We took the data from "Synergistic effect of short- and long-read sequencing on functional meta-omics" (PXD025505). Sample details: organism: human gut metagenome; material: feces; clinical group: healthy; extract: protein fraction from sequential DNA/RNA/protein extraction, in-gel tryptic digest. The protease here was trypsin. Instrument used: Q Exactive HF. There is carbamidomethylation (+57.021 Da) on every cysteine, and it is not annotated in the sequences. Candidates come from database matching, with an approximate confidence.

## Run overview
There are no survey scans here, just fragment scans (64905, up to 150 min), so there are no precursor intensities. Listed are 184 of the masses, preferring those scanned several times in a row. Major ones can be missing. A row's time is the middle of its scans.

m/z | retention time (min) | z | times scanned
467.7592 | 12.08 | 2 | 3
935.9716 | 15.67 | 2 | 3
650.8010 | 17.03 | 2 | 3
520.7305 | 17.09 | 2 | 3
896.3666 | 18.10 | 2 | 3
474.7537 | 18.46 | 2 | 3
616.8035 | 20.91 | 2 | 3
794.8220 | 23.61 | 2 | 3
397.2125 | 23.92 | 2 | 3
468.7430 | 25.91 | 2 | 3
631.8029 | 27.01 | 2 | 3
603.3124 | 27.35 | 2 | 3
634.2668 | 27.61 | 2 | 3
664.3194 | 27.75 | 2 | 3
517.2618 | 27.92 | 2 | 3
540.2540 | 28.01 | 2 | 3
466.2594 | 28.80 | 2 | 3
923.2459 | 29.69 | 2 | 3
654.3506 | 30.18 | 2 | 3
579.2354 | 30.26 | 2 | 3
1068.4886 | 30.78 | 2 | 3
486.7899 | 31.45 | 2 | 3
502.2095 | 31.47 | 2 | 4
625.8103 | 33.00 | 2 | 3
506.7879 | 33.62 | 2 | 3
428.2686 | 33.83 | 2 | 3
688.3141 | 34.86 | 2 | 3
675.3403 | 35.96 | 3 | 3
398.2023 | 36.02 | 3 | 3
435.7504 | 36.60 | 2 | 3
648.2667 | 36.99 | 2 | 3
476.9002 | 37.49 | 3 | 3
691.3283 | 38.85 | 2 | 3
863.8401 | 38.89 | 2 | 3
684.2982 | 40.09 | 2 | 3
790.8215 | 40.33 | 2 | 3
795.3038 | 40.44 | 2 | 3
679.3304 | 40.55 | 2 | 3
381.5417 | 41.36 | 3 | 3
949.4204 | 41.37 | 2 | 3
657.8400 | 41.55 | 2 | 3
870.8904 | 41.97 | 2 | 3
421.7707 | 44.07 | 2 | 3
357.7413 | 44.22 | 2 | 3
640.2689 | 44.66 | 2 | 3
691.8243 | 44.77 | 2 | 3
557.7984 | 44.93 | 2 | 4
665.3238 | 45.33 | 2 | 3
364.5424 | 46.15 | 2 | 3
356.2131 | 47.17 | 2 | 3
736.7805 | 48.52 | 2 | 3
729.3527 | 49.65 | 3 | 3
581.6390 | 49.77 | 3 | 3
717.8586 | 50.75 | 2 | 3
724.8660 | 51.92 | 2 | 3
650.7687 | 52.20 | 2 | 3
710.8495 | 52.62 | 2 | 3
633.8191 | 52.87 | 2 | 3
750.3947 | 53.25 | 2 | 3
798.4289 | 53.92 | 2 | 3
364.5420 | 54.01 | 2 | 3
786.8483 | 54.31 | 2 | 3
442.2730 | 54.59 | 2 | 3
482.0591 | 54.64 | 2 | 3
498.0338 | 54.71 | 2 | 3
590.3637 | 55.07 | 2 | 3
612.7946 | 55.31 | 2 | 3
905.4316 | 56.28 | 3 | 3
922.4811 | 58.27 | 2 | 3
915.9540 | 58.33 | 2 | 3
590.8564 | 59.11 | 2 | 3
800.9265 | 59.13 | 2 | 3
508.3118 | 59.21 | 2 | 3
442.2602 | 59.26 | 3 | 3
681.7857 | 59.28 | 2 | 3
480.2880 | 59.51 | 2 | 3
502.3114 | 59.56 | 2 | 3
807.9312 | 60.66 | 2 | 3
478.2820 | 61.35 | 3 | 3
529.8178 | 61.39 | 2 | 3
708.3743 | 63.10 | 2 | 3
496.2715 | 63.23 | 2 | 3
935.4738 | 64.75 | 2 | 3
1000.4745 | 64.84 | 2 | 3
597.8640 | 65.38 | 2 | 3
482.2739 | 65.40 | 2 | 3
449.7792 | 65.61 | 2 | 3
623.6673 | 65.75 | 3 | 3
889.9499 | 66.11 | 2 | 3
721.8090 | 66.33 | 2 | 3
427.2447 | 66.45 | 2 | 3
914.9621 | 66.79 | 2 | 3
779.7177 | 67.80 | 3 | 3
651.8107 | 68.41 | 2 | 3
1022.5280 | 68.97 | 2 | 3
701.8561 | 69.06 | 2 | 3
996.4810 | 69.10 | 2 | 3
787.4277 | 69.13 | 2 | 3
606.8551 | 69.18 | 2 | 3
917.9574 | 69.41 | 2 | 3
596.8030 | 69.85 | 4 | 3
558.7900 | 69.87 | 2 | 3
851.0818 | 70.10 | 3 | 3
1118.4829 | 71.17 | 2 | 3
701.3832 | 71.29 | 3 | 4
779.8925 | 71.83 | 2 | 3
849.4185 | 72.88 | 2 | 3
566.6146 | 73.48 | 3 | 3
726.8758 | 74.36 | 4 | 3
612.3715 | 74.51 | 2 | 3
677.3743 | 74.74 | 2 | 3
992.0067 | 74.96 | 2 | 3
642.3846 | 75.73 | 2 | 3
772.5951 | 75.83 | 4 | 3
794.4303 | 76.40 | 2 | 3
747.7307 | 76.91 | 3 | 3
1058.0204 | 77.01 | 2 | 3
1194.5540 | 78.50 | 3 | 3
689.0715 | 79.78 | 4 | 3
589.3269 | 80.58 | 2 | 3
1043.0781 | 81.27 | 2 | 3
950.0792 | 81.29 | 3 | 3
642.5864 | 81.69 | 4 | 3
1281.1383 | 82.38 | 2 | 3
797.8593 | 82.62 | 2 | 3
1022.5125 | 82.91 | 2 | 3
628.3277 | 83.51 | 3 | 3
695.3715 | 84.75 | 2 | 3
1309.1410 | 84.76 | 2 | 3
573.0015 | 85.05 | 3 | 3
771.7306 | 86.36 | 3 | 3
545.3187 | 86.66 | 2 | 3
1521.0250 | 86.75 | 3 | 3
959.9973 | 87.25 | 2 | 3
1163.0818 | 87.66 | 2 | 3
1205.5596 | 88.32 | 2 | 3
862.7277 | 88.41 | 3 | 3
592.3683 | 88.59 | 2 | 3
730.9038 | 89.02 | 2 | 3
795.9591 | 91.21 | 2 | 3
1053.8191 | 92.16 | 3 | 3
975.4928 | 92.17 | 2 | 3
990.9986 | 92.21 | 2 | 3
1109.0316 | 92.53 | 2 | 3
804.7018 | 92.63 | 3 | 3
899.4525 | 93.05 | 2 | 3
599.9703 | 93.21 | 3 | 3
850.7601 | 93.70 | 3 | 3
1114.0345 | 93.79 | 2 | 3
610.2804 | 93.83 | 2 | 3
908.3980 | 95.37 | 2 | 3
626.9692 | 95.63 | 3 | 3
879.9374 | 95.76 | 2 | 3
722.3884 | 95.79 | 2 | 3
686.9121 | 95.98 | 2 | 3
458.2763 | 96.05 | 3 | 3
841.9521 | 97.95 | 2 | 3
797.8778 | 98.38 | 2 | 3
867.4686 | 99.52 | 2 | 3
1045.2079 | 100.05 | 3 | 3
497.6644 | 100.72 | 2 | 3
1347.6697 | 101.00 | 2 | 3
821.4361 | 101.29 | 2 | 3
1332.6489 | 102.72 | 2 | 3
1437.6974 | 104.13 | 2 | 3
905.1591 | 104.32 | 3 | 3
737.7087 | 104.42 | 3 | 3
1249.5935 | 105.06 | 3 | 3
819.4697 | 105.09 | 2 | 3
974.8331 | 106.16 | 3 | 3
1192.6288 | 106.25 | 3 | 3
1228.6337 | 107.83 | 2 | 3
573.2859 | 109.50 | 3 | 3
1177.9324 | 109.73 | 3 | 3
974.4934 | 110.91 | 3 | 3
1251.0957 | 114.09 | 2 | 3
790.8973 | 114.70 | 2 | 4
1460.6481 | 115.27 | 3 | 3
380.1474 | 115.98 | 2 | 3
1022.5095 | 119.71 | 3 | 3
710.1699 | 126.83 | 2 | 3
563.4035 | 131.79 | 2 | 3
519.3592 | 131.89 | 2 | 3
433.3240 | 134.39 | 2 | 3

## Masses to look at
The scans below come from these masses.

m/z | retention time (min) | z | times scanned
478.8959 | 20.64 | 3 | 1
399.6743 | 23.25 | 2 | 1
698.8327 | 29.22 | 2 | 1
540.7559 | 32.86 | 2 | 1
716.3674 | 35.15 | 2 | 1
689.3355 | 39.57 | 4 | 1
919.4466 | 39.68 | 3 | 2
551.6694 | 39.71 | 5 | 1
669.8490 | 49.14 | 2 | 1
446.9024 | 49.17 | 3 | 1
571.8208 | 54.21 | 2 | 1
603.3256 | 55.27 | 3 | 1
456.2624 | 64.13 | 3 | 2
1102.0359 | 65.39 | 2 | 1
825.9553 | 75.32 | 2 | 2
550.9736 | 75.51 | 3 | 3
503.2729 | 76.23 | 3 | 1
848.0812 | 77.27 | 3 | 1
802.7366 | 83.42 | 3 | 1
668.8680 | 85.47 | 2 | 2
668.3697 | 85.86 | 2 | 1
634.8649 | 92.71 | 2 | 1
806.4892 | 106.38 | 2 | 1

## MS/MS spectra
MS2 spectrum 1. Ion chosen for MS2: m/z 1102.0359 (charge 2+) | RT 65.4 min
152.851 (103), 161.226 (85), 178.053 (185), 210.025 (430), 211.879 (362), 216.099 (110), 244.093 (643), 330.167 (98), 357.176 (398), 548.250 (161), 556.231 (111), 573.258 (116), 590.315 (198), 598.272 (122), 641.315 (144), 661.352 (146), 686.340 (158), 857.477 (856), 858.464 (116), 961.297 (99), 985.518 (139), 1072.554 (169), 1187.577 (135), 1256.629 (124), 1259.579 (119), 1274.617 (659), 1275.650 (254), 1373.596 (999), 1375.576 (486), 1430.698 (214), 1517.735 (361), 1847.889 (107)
Best match: NEITDLSGVSDSGAPVANTDIK (99%)
Ions assigned:
590.315 y5
661.352 y6
857.477 y8
985.518 y10
1072.554 y11
1187.577 y12
1274.617 y13
1430.698 y15
1517.735 y16
244.093 b2
357.176 b3
573.258 b5
686.340 b6
1256.629 y13-H2O
556.231 b5-NH3
216.099 a2
330.167 internal-ITD

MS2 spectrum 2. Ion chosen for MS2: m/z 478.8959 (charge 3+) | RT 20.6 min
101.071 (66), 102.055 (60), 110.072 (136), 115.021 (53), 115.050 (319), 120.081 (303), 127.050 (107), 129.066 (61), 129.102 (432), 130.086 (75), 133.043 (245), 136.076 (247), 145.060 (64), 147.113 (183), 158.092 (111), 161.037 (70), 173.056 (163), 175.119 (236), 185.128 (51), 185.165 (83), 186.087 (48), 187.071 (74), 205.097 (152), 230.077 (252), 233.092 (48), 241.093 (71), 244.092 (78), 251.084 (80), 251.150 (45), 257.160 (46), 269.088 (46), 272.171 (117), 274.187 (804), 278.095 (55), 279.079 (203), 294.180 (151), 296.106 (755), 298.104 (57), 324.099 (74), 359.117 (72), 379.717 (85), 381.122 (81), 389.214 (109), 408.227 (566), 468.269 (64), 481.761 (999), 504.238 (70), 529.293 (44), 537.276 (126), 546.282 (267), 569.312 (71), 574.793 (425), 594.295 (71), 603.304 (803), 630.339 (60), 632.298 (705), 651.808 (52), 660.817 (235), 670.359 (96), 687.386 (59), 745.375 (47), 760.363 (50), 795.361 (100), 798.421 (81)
Best match: GGDGGEFGATTGRPR (99%)
Ions assigned:
175.119 y1
272.171 y2
687.386 y6
379.717 y7^2
408.227 y8^2
481.761 y9^2
546.282 y10^2
574.793 y11^2
603.304 y12^2
660.817 y13^2
115.050 b2
230.077 b3
158.092 y1-NH3
468.269 y4-NH3
569.312 y5-NH3
670.359 y6-NH3
798.421 y8-NH3
537.276 y10-H2O^2
594.295 y12-H2O^2
651.808 y13-H2O^2
269.088 b4-H2O
101.071 internal-GA-CO
129.066 internal-GA
145.060 internal-GD-CO
173.056 internal-GD
187.071 internal-GE
205.097 internal-FG
244.092 internal-GGE
359.117 internal-DGGE
102.055 imm(E)
120.081 imm(F)

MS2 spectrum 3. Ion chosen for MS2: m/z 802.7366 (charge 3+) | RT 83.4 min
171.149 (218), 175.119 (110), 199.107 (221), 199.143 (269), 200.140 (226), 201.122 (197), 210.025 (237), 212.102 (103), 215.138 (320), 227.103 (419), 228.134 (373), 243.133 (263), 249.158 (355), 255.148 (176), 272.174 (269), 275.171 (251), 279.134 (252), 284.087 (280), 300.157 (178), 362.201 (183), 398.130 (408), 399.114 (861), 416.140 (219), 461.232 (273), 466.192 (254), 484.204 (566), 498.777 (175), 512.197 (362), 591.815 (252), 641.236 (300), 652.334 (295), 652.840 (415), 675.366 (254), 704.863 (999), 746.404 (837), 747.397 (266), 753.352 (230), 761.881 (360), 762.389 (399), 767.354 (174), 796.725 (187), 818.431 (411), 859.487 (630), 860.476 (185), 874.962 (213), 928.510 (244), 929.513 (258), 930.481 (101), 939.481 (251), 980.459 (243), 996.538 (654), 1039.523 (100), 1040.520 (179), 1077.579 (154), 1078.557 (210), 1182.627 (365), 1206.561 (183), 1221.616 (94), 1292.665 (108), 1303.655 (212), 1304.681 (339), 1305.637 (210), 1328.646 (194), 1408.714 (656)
Best match: QGDDIEILNPEWHIATLGEGAK (99%)
Ions assigned:
275.171 y3
461.232 y5
675.366 y7
746.404 y8
859.487 y9
996.538 y10
498.777 y10^2
1182.627 y11
591.815 y11^2
1408.714 y13
704.863 y13^2
761.881 y14^2
818.431 y15^2
874.962 y16^2
939.481 y17^2
416.140 b4
200.140 y2-H2O
201.122 y2-NH3
930.481 y17-H2O^2
284.087 b3-NH3
398.130 b4-H2O
399.114 b4-NH3
512.197 b5-NH3
641.236 b6-NH3
753.352 b7-H2O
980.459 b9-H2O
1206.561 b11-H2O
796.725 precursor-H2O^3
199.107 internal-PE-CO
212.102 internal-NP
215.138 internal-TL
227.103 internal-PE
228.134 internal-LN
243.133 internal-IE
762.389 y14^2 isotope

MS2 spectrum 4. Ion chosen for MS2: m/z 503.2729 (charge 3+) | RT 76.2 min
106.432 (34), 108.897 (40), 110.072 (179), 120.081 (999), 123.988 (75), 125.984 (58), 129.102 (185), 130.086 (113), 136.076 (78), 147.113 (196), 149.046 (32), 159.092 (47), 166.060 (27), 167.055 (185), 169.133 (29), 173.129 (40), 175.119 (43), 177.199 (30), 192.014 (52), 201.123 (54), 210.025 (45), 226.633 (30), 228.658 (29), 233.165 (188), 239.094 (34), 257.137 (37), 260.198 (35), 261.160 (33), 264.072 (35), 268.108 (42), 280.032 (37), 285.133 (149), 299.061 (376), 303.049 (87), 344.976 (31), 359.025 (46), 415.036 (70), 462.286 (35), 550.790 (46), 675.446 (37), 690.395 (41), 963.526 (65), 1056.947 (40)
Best match: FLFHCIDLTTLK (99%)
Ions assigned:
147.113 y1
260.198 y2
462.286 y4
690.395 y6
963.526 y8
550.790 y9^2
261.160 b2
129.102 y1-H2O
130.086 y1-NH3
233.165 a2
257.137 internal-FH-CO
285.133 internal-FH
110.072 imm(H)
120.081 imm(F)

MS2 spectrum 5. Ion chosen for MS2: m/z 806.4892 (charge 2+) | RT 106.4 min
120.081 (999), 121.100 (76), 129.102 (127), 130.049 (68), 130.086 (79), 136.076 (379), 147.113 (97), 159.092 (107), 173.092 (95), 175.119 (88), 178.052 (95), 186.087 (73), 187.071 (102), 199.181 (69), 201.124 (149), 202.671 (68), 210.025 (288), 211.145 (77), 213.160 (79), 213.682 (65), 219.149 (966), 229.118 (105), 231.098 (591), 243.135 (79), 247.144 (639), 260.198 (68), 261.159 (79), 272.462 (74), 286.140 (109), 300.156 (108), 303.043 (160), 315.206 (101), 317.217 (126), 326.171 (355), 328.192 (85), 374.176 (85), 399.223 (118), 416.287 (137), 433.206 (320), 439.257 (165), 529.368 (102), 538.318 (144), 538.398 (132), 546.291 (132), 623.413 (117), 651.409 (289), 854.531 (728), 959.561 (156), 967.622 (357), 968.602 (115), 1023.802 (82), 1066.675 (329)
Best match: FVADLVLPDILVLGK (99%)
Ions assigned:
147.113 y1
317.217 y3
416.287 y4
529.368 y5
854.531 y8
967.622 y9
1066.675 y10
247.144 b2
433.206 b4
546.291 b5
129.102 y1-H2O
130.086 y1-NH3
219.149 a2
187.071 internal-AD
201.124 internal-DL-CO
211.145 internal-LP
213.160 internal-LV
229.118 internal-DL
286.140 internal-VAD
300.156 internal-ADL
326.171 internal-LPD
399.223 internal-VADL
439.257 internal-LPDI
538.318 internal-PDILV
651.409 internal-PDILVL
120.081 imm(F)

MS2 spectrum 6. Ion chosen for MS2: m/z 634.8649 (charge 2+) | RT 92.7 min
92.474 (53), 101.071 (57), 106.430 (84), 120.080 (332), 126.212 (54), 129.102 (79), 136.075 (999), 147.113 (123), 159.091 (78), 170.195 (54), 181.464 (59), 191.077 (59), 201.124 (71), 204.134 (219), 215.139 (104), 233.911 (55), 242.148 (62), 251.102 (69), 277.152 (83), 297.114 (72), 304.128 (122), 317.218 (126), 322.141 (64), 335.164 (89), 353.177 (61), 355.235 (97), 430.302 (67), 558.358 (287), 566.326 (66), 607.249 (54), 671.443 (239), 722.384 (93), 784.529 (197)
Best match: ASYYLIGALLGK (50%); ASYYLLGALLGK (50%)
These differ only by I and L, which have the same mass.
Ions assigned under the best match:
147.113 y1
204.134 y2
317.218 y3
430.302 y4
558.358 y6
671.443 y7
784.529 y8
322.141 b3
129.102 y1-H2O
304.128 b3-H2O
242.148 internal-IGA
251.102 internal-SY
277.152 internal-YL
355.235 internal-LIGA
136.075 imm(Y)

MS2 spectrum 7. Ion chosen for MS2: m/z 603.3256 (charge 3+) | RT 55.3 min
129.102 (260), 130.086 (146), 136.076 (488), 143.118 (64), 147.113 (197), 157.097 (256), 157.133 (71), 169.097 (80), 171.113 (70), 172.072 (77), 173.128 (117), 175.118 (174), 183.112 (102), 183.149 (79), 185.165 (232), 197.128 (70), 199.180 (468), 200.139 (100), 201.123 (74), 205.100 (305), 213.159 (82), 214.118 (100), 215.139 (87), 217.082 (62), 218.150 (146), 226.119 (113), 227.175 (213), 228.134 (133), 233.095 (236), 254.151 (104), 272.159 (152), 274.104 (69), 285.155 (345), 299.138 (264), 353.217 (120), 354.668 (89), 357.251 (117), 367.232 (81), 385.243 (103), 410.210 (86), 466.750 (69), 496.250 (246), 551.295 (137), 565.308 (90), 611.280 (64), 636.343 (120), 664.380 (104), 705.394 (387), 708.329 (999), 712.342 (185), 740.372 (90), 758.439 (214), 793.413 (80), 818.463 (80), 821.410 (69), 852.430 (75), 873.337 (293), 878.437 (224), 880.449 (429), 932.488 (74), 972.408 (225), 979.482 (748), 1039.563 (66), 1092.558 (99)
Best match: ARHTHIITGLPDTYGR (98%)
Ions assigned:
175.118 y1
496.250 y4
611.280 y5
708.329 y6
354.668 y6^2
821.410 y7
878.437 y8
979.482 y9
1092.558 y10
254.151 internal-ITG-H2O
272.159 internal-ITG
385.243 internal-IITG
136.076 imm(Y)

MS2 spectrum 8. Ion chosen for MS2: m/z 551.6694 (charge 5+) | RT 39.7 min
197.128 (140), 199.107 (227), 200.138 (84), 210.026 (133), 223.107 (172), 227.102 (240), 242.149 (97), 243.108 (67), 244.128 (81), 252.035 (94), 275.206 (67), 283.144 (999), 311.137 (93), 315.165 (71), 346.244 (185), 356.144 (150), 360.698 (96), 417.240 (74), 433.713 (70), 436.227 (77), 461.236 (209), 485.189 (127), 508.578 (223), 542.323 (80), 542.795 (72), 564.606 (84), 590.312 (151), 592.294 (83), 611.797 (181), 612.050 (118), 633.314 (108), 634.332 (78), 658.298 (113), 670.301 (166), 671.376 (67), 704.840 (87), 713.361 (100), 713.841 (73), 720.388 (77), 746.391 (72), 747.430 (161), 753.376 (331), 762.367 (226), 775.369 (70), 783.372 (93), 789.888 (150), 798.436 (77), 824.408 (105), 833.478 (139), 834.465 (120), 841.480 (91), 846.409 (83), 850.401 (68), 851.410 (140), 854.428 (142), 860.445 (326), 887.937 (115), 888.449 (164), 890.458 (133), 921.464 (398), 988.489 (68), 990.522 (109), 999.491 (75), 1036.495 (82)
Best match: FYPEEEGKPVGIDKEDPAYEDAKK (90%)
Ions assigned:
275.206 y2
346.244 y3
590.312 y5
753.376 y6
824.408 y7
921.464 y8
461.236 y8^2
1036.495 y9
704.840 y12^2
789.888 y14^2
887.937 y16^2
592.294 y16^3
311.137 b2
851.410 b15-NH3^2
283.144 a2
315.165 internal-EGK
356.144 internal-PEE
485.189 internal-PEEE
670.301 internal-PEEEGK

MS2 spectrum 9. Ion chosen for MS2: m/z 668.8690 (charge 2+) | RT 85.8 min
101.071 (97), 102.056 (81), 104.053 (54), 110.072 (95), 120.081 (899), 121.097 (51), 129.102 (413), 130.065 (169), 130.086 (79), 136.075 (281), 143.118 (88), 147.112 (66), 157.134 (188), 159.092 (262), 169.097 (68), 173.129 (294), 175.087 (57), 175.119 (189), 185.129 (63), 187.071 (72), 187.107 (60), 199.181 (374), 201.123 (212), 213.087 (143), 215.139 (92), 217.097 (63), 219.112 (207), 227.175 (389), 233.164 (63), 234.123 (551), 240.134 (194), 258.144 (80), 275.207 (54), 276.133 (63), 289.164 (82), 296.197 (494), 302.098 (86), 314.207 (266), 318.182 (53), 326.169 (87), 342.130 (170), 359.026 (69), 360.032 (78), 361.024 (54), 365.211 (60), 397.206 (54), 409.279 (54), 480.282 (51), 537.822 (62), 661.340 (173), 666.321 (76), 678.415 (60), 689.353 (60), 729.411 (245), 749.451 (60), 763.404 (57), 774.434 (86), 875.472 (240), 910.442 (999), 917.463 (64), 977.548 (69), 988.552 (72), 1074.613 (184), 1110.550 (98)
Best match: NFPDLAVVYGLK isolated at M+1 (85%)
Ions assigned:
147.112 y1
480.282 y4
678.415 y6
749.451 y7
1074.613 y10
129.102 y1-H2O
130.086 y1-NH3
234.123 a2
326.169 internal-PDL
397.206 internal-PDLA
120.081 imm(F)
136.075 imm(Y)
Probable co-eluting peptide: LLSIPFTFENR/2 at m/z 668.87, with y1 175.119, b2 227.175, b3 314.207, y5 666.321, y7 910.442, y9 1110.550

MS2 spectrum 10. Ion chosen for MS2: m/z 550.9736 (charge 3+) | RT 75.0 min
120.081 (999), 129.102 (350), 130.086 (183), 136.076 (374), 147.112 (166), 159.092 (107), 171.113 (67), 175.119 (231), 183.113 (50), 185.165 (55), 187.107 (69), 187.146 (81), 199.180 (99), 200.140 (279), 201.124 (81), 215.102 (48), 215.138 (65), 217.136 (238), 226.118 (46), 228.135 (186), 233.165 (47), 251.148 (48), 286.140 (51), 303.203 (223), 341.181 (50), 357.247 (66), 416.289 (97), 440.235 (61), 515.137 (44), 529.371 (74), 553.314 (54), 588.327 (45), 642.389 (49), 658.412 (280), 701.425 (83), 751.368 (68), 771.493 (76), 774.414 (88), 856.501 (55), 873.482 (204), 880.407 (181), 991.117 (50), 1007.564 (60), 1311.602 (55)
Best match: GTLHLNDELEILGVK (99%)
Ions assigned:
147.112 y1
303.203 y3
416.289 y4
529.371 y5
658.412 y6
771.493 y7
751.368 b7
880.407 b8
129.102 y1-H2O
130.086 y1-NH3

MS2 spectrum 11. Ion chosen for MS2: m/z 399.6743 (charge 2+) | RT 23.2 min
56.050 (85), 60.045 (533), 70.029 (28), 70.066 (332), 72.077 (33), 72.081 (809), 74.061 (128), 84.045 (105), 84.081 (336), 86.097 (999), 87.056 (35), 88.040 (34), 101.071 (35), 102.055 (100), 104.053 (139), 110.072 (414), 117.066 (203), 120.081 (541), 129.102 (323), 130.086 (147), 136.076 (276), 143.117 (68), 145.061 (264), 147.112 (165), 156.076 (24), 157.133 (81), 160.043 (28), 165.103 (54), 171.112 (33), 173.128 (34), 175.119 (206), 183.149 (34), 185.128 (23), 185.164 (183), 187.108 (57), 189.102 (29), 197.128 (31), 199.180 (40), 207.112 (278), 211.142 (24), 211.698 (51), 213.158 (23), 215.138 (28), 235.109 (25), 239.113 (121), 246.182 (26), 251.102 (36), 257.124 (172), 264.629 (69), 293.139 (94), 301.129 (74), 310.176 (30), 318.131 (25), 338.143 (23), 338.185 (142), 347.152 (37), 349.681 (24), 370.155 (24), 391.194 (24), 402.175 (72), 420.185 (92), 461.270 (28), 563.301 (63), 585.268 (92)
Best match: unknown

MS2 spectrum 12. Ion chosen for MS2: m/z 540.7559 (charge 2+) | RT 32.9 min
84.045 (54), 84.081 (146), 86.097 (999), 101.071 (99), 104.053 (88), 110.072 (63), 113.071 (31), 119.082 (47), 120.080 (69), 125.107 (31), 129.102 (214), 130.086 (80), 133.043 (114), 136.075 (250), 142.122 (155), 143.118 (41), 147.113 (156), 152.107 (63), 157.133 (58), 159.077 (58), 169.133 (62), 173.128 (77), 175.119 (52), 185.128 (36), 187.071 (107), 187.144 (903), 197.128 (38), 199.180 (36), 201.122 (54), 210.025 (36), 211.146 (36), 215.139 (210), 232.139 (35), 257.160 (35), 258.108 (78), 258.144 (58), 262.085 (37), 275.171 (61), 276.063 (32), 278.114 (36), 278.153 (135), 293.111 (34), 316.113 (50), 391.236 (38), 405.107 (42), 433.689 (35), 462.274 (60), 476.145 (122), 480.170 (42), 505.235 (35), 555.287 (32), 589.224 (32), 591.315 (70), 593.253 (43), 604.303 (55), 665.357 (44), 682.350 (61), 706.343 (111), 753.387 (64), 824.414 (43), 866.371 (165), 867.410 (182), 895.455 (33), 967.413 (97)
Best match: LTCDEAIMK (99%)
Ions assigned:
147.113 y1
278.153 y2
391.236 y3
462.274 y4
591.315 y5
706.343 y6
866.371 y7
433.689 y7^2
967.413 y8
215.139 b2
129.102 y1-H2O
130.086 y1-NH3
197.128 b2-H2O
187.144 a2
157.133 internal-AI-CO
185.128 internal-AI
262.085 internal-TC
276.063 internal-CD
316.113 internal-DEA
405.107 internal-CDE
476.145 internal-CDEA
84.045 imm(E-H2O)
84.081 imm(K-NH3)
86.097 imm(L/I)
104.053 imm(M)
133.043 imm(C(cam))

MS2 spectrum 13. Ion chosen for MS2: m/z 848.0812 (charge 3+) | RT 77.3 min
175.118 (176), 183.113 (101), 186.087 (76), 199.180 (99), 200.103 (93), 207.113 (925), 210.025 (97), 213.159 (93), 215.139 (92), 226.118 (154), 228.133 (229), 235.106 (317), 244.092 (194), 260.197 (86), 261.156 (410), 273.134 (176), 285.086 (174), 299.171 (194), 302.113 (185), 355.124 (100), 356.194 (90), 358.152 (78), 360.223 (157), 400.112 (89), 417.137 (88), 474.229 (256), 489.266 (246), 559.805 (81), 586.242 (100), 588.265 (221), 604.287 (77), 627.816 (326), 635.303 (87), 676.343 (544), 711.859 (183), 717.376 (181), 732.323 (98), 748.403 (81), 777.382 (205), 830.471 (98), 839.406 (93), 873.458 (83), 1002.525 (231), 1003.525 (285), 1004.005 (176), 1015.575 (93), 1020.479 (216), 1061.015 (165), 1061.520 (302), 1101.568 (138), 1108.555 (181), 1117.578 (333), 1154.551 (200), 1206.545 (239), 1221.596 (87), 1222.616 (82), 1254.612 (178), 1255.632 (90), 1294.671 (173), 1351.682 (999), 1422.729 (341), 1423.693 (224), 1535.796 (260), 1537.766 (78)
Best match: AYWDDGAQVLAPHDTAIIDEVNK isolated at M+1 (70%); AYWDDGAQ[Deamidated]VLAPHDTAIIDEVNK (30%)
Deamidation and a 13C precursor both add about 1 Da.
Ions assigned under the best match:
261.156 y2
360.223 y3
489.266 y4
604.287 y5
717.376 y6
830.471 y7
1117.578 y10
1254.612 y11
627.816 y11^2
1351.682 y12
676.343 y12^2
1422.729 y13
711.859 y13^2
1535.796 y14
1003.525 y19^2
1061.015 y20^2
235.106 b2
873.458 y16-NH3^2
207.113 a2
200.103 internal-AQ
213.159 internal-VL
228.133 internal-QV
244.092 internal-DGA
299.171 internal-AQV
302.113 internal-WD
356.194 internal-GAQV
417.137 internal-WDD
1061.520 y20^2 isotope

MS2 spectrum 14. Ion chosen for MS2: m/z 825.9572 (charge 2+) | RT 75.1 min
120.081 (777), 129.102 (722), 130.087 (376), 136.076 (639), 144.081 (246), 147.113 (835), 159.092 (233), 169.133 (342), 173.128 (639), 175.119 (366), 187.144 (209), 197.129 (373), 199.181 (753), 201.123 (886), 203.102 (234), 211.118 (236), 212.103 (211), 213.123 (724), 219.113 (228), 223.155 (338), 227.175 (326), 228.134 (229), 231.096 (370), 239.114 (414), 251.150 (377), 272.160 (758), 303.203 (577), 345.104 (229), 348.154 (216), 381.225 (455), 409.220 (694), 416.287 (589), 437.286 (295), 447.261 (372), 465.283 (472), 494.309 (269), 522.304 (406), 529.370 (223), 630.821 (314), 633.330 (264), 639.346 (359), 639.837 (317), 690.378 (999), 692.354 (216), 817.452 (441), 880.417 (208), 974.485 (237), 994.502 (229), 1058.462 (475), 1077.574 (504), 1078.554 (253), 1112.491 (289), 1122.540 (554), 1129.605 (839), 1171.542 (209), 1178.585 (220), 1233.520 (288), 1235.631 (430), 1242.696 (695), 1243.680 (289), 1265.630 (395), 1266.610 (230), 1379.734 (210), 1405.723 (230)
The same neutral mass as scan 10, in a different charge state and at about the same time. The peaks in common include scan 10's b8, y1, y3, y4 and y5.
Best match: GTLHLNDELEILGVK (99%)
Ions assigned:
147.113 y1
303.203 y3
416.287 y4
529.370 y5
1129.605 y10
1242.696 y11
1379.734 y12
690.378 y12^2
272.160 b3
409.220 b4
522.304 b5
880.417 b8
1122.540 b10
1235.631 b11
1405.723 b13
129.102 y1-H2O
130.087 y1-NH3
381.225 a4
494.309 a5
817.452 precursor-NH3^2
465.283 internal-TLHL

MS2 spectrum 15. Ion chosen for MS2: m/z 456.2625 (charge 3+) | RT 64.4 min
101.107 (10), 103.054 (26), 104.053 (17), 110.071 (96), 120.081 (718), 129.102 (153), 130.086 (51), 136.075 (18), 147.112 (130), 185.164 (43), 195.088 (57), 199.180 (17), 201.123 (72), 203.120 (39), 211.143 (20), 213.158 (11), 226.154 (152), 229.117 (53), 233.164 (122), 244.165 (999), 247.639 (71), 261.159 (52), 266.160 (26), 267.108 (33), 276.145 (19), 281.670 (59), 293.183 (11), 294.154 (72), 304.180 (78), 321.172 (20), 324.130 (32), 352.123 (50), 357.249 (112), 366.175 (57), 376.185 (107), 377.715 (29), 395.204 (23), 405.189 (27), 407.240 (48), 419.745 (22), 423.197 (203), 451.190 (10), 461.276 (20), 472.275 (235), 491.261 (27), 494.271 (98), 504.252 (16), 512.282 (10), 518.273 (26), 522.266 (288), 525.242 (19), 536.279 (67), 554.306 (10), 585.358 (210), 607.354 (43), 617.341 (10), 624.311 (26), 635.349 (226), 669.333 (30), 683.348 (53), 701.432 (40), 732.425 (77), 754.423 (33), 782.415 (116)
Best match: VEHGVLFIDIPK (99%)
Ions assigned:
147.112 y1
244.165 y2
357.249 y3
472.275 y4
585.358 y5
293.183 y5^2
732.425 y6
229.117 b2
366.175 b3
423.197 b4
522.266 b5
635.349 b6
782.415 b7
129.102 y1-H2O
130.086 y1-NH3
226.154 y2-H2O
405.189 b4-H2O
504.252 b5-H2O
617.341 b6-H2O
201.123 a2
395.204 a4
494.271 a5
607.354 a6
754.423 a7
185.164 internal-VL-CO
195.088 internal-HG
211.143 internal-IP
213.158 internal-VL
233.164 internal-LF-CO
261.159 internal-LF
267.108 internal-EH
294.154 internal-HGV
324.130 internal-EHG
376.185 internal-FID
407.240 internal-HGVL
101.107 imm(K)
110.071 imm(H)
120.081 imm(F)

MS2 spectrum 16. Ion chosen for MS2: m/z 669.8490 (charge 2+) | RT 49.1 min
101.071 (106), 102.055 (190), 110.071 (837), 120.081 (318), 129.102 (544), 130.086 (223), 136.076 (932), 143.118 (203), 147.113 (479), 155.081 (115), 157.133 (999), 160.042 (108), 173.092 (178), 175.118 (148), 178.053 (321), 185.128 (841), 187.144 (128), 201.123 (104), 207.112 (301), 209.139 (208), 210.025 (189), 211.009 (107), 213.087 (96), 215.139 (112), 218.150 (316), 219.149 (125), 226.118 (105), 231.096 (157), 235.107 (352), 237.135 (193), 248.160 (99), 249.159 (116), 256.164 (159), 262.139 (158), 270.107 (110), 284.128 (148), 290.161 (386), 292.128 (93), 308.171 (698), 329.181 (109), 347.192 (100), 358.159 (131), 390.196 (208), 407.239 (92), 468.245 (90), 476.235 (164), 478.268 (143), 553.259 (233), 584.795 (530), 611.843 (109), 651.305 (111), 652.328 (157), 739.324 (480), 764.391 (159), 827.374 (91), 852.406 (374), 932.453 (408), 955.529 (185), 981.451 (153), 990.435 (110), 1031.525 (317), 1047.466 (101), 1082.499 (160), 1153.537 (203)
Best match: GIHVDELVEEAK (99%)
Ions assigned:
147.113 y1
218.150 y2
347.192 y3
476.235 y4
932.453 y8
1031.525 y9
584.795 y10^2
308.171 b3
407.239 b4
651.305 b6
764.391 b7
129.102 y1-H2O
130.086 y1-NH3
201.123 y2-NH3
329.181 y3-H2O
290.161 b3-H2O
143.118 a2
358.159 internal-DEL
102.055 imm(E)
110.071 imm(H)
Probable co-eluting peptide: ALATELGEYGADK/2 at m/z 669.33, with b2 185.128, b3 256.164, y2 262.139, y4 390.196, y5 553.259, y7 739.324, y8 852.406, y9 981.451, y10 1082.499, y11 1153.537

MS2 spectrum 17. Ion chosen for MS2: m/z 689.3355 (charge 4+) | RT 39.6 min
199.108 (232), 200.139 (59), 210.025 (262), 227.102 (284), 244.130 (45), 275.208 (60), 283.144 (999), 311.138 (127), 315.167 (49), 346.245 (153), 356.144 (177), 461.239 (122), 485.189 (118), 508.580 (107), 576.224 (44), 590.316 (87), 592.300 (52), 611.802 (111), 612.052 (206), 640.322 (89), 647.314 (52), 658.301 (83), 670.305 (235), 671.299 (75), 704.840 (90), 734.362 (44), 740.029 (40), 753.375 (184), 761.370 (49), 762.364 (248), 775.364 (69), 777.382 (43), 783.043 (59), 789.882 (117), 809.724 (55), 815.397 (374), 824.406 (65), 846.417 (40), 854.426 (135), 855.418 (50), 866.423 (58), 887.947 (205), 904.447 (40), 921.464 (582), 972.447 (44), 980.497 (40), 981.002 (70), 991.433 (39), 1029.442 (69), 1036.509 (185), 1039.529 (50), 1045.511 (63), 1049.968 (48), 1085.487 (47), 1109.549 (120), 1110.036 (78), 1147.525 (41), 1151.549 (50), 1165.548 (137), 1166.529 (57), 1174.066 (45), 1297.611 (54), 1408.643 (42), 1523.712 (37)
Same neutral mass as scan 8, at another charge and at about the same time. Recurring here: scan 8's y7, y8, y8^2, y9, y12^2, y14^2, y16^2 and y16^3.
Best match: FYPEEEGKPVGIDKEDPAYEDAKK (99%)
Ions assigned:
275.208 y2
346.245 y3
590.316 y5
753.375 y6
824.406 y7
921.464 y8
461.239 y8^2
1036.509 y9
1165.548 y10
647.314 y11^2
1408.643 y12
704.840 y12^2
761.370 y13^2
789.882 y14^2
887.947 y16^2
592.300 y16^3
980.497 y18^2
1109.549 y20^2
740.029 y20^3
1174.066 y21^2
783.043 y21^3
815.397 y22^3
611.802 y22^4
311.138 b2
1147.525 b20^2
904.447 y8-NH3
283.144 a2
199.108 internal-PE-CO
200.139 internal-AK
227.102 internal-PE
244.130 internal-DK
315.167 internal-EGK
356.144 internal-PEE
485.189 internal-PEEE
670.305 internal-PEEEGK
612.052 y22^4 isotope
981.002 y18^2 isotope

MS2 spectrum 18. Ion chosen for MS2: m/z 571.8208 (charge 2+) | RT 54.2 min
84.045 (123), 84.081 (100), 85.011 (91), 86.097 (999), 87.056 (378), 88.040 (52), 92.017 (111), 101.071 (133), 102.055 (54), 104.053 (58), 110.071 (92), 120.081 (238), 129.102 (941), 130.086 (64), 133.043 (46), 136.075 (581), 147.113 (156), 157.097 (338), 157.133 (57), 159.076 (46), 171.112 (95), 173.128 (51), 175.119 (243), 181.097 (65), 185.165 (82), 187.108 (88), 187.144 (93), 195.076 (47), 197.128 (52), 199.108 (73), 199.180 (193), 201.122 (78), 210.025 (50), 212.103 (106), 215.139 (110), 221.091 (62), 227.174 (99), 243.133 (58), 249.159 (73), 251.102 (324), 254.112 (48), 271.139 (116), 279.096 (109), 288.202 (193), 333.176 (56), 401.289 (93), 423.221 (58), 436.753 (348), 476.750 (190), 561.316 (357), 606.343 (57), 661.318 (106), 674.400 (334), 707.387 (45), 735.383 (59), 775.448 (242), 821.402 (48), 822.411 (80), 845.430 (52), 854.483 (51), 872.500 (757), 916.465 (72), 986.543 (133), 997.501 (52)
Best match: GVNPTLCIIR (99%)
Ions assigned:
175.119 y1
288.202 y2
401.289 y3
561.316 y4
674.400 y5
775.448 y6
872.500 y7
436.753 y7^2
986.543 y8
157.097 b2
271.139 b3
854.483 y7-H2O
254.112 b3-NH3
129.102 a2
171.112 internal-PT-CO
181.097 internal-PT-H2O
187.144 internal-TL-CO
197.128 internal-TL-H2O
199.108 internal-PT
199.180 internal-II-CO
212.103 internal-NP
215.139 internal-TL
227.174 internal-II
86.097 imm(L/I)
87.056 imm(N)
133.043 imm(C(cam))

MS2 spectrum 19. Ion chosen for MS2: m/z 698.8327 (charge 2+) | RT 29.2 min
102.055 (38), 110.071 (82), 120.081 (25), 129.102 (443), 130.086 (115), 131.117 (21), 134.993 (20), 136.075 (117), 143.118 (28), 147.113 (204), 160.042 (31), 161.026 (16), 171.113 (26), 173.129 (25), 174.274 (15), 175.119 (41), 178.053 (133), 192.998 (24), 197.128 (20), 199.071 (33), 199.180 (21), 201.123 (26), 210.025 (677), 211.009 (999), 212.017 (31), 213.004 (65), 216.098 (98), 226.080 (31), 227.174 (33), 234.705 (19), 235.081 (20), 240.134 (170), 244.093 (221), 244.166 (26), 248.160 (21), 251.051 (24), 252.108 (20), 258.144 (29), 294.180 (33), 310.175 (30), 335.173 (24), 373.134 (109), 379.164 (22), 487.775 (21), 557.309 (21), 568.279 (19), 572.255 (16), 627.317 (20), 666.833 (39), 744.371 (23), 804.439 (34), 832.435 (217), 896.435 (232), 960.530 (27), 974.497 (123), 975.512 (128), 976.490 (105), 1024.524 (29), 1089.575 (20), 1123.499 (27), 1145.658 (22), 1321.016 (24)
Best match: NEEKPVQM[Oxidation]MFK (60%); NEEKPVQMM[Oxidation]FK (20%)
The site of the modification is ambiguous.
Ions assigned under the best match:
147.113 y1
294.180 y2
572.255 y4
896.435 y7
1024.524 y8
244.093 b2
373.134 b3
129.102 y1-H2O
130.086 y1-NH3
832.435 y7-CH4SO
960.530 y8-CH4SO
1089.575 y9-CH4SO
568.279 y9-H2O^2
226.080 b2-H2O
216.098 a2
666.833 precursor-CH4SO^2
102.055 imm(E)
120.081 imm(F)

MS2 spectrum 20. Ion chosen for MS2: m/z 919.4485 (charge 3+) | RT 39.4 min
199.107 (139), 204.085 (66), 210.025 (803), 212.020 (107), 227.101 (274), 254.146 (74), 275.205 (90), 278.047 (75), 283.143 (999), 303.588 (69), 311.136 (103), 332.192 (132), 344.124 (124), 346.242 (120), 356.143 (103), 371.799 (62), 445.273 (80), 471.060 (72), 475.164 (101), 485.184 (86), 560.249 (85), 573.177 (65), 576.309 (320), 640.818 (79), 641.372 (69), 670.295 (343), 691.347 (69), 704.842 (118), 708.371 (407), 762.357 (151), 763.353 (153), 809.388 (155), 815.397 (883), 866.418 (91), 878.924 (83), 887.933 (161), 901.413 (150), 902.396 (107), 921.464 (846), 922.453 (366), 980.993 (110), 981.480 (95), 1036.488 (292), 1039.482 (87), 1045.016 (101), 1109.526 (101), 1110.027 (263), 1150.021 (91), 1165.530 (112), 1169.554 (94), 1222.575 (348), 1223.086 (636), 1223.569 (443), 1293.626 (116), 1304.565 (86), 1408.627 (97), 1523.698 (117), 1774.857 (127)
Best match: FYPEEEGKPVGIDKEDPAYEDAKK isolated at M+2 (90%)
Ions assigned:
275.205 y2
346.242 y3
921.464 y8
1036.488 y9
1165.530 y10
1293.626 y11
1408.627 y12
704.842 y12^2
1774.857 y16
887.933 y16^2
1045.016 y19^2
1109.526 y20^2
1222.575 y22^2
815.397 y22^3
311.136 b2
878.924 y16-H2O^2
283.143 a2
254.146 internal-PVG
356.143 internal-PEE
485.184 internal-PEEE
670.295 internal-PEEEGK
1110.027 y20^2 isotope
1223.086 y22^2 isotope

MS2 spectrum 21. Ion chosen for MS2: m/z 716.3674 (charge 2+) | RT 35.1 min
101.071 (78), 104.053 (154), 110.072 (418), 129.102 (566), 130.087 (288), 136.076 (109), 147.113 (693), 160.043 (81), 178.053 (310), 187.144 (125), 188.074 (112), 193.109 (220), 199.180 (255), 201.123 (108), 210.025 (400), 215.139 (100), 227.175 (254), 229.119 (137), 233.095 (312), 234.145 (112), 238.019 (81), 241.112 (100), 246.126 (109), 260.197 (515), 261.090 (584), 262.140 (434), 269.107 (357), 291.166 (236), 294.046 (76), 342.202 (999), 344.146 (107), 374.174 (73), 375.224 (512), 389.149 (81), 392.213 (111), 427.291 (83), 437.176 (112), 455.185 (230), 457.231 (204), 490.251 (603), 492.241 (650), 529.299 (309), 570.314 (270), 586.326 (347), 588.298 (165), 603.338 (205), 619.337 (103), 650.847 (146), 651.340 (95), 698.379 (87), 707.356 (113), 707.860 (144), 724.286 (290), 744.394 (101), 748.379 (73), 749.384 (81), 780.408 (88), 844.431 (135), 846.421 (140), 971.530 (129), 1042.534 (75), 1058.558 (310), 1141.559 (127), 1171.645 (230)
Best match: MELSNLRPAEGSK (99%)
Ions assigned:
147.113 y1
234.145 y2
291.166 y3
588.298 y6
744.394 y7
971.530 y9
1058.558 y10
1171.645 y11
586.326 y11^2
650.847 y12^2
261.090 b2
374.174 b3
844.431 b7
1141.559 b10
129.102 y1-H2O
130.087 y1-NH3
233.095 a2
707.356 precursor-H2O^2
707.860 precursor-NH3^2
104.053 imm(M)

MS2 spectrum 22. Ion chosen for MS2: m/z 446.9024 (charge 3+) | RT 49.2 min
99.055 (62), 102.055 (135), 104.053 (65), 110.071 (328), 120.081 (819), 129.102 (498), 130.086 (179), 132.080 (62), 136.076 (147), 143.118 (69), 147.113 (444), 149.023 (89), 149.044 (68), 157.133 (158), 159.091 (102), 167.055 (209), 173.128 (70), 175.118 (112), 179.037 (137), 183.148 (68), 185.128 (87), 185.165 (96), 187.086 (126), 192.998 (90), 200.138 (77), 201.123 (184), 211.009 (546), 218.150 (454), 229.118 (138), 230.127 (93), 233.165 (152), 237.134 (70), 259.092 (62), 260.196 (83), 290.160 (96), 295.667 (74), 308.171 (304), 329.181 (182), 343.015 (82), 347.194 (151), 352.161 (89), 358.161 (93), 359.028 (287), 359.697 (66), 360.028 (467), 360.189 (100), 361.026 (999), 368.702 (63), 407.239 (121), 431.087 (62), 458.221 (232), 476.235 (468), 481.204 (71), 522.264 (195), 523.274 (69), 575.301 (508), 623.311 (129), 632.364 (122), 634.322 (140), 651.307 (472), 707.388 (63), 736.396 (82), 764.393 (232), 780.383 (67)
Same neutral mass as scan 16, in a different charge state and at about the same time. Recurring here: scan 16's b3, b4, b6, b7, y1, y2, y3 and y4.
Best match: GIHVDELVEEAK (99%)
Ions assigned:
147.113 y1
218.150 y2
347.194 y3
476.235 y4
575.301 y5
308.171 b3
407.239 b4
522.264 b5
651.307 b6
764.393 b7
129.102 y1-H2O
130.086 y1-NH3
200.138 y2-H2O
201.123 y2-NH3
329.181 y3-H2O
458.221 y4-H2O
290.160 b3-H2O
143.118 a2
623.311 a6
736.396 a7
352.161 internal-HVD
358.161 internal-DEL
481.204 internal-HVDE
102.055 imm(E)
110.071 imm(H)

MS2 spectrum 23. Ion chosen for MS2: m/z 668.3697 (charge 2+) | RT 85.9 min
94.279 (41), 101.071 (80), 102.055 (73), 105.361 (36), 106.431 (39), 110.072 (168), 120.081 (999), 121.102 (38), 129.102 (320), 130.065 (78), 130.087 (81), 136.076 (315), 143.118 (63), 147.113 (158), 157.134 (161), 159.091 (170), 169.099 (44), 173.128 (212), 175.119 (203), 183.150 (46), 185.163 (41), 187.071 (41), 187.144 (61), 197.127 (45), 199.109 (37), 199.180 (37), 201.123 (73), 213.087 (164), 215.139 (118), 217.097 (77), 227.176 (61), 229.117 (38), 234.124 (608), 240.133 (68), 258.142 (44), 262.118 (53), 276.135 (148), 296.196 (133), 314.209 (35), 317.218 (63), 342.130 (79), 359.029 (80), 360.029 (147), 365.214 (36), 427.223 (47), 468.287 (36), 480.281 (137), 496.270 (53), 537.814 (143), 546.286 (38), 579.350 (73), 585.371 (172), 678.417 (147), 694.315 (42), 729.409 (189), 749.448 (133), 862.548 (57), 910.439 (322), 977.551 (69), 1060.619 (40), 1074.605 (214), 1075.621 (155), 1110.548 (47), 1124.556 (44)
Best match: NFPDLAVVYGLK (99%)
Ions assigned:
147.113 y1
317.218 y3
480.281 y4
579.350 y5
678.417 y6
749.448 y7
862.548 y8
537.814 y10^2
262.118 b2
129.102 y1-H2O
130.087 y1-NH3
234.124 a2
201.123 internal-DL-CO
213.087 internal-PD
229.117 internal-DL
120.081 imm(F)
136.076 imm(Y)

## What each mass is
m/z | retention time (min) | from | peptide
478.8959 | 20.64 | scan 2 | GGDGGEFGATTGRPR
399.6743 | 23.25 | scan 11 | unlabelled
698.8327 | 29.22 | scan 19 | NEEKPVQM[Oxidation]MFK (uncertain)
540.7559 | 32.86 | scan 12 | LTCDEAIMK
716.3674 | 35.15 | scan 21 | MELSNLRPAEGSK
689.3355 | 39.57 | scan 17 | FYPEEEGKPVGIDKEDPAYEDAKK
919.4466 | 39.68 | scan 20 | FYPEEEGKPVGIDKEDPAYEDAKK isolated at M+2
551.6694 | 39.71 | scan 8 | FYPEEEGKPVGIDKEDPAYEDAKK
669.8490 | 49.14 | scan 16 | GIHVDELVEEAK
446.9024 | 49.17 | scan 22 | GIHVDELVEEAK
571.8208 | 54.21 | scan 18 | GVNPTLCIIR
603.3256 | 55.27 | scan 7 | ARHTHIITGLPDTYGR
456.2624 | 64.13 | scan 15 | VEHGVLFIDIPK
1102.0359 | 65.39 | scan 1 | NEITDLSGVSDSGAPVANTDIK
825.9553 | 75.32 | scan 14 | GTLHLNDELEILGVK
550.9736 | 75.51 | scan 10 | GTLHLNDELEILGVK
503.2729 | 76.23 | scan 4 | FLFHCIDLTTLK
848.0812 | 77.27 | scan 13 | AYWDDGAQVLAPHDTAIIDEVNK isolated at M+1 (uncertain)
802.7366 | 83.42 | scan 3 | QGDDIEILNPEWHIATLGEGAK
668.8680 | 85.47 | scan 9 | NFPDLAVVYGLK isolated at M+1
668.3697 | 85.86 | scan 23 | NFPDLAVVYGLK
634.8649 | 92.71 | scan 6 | ASYYLIGALLGK (I or L uncertain)
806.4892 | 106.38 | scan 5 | FVADLVLPDILVLGK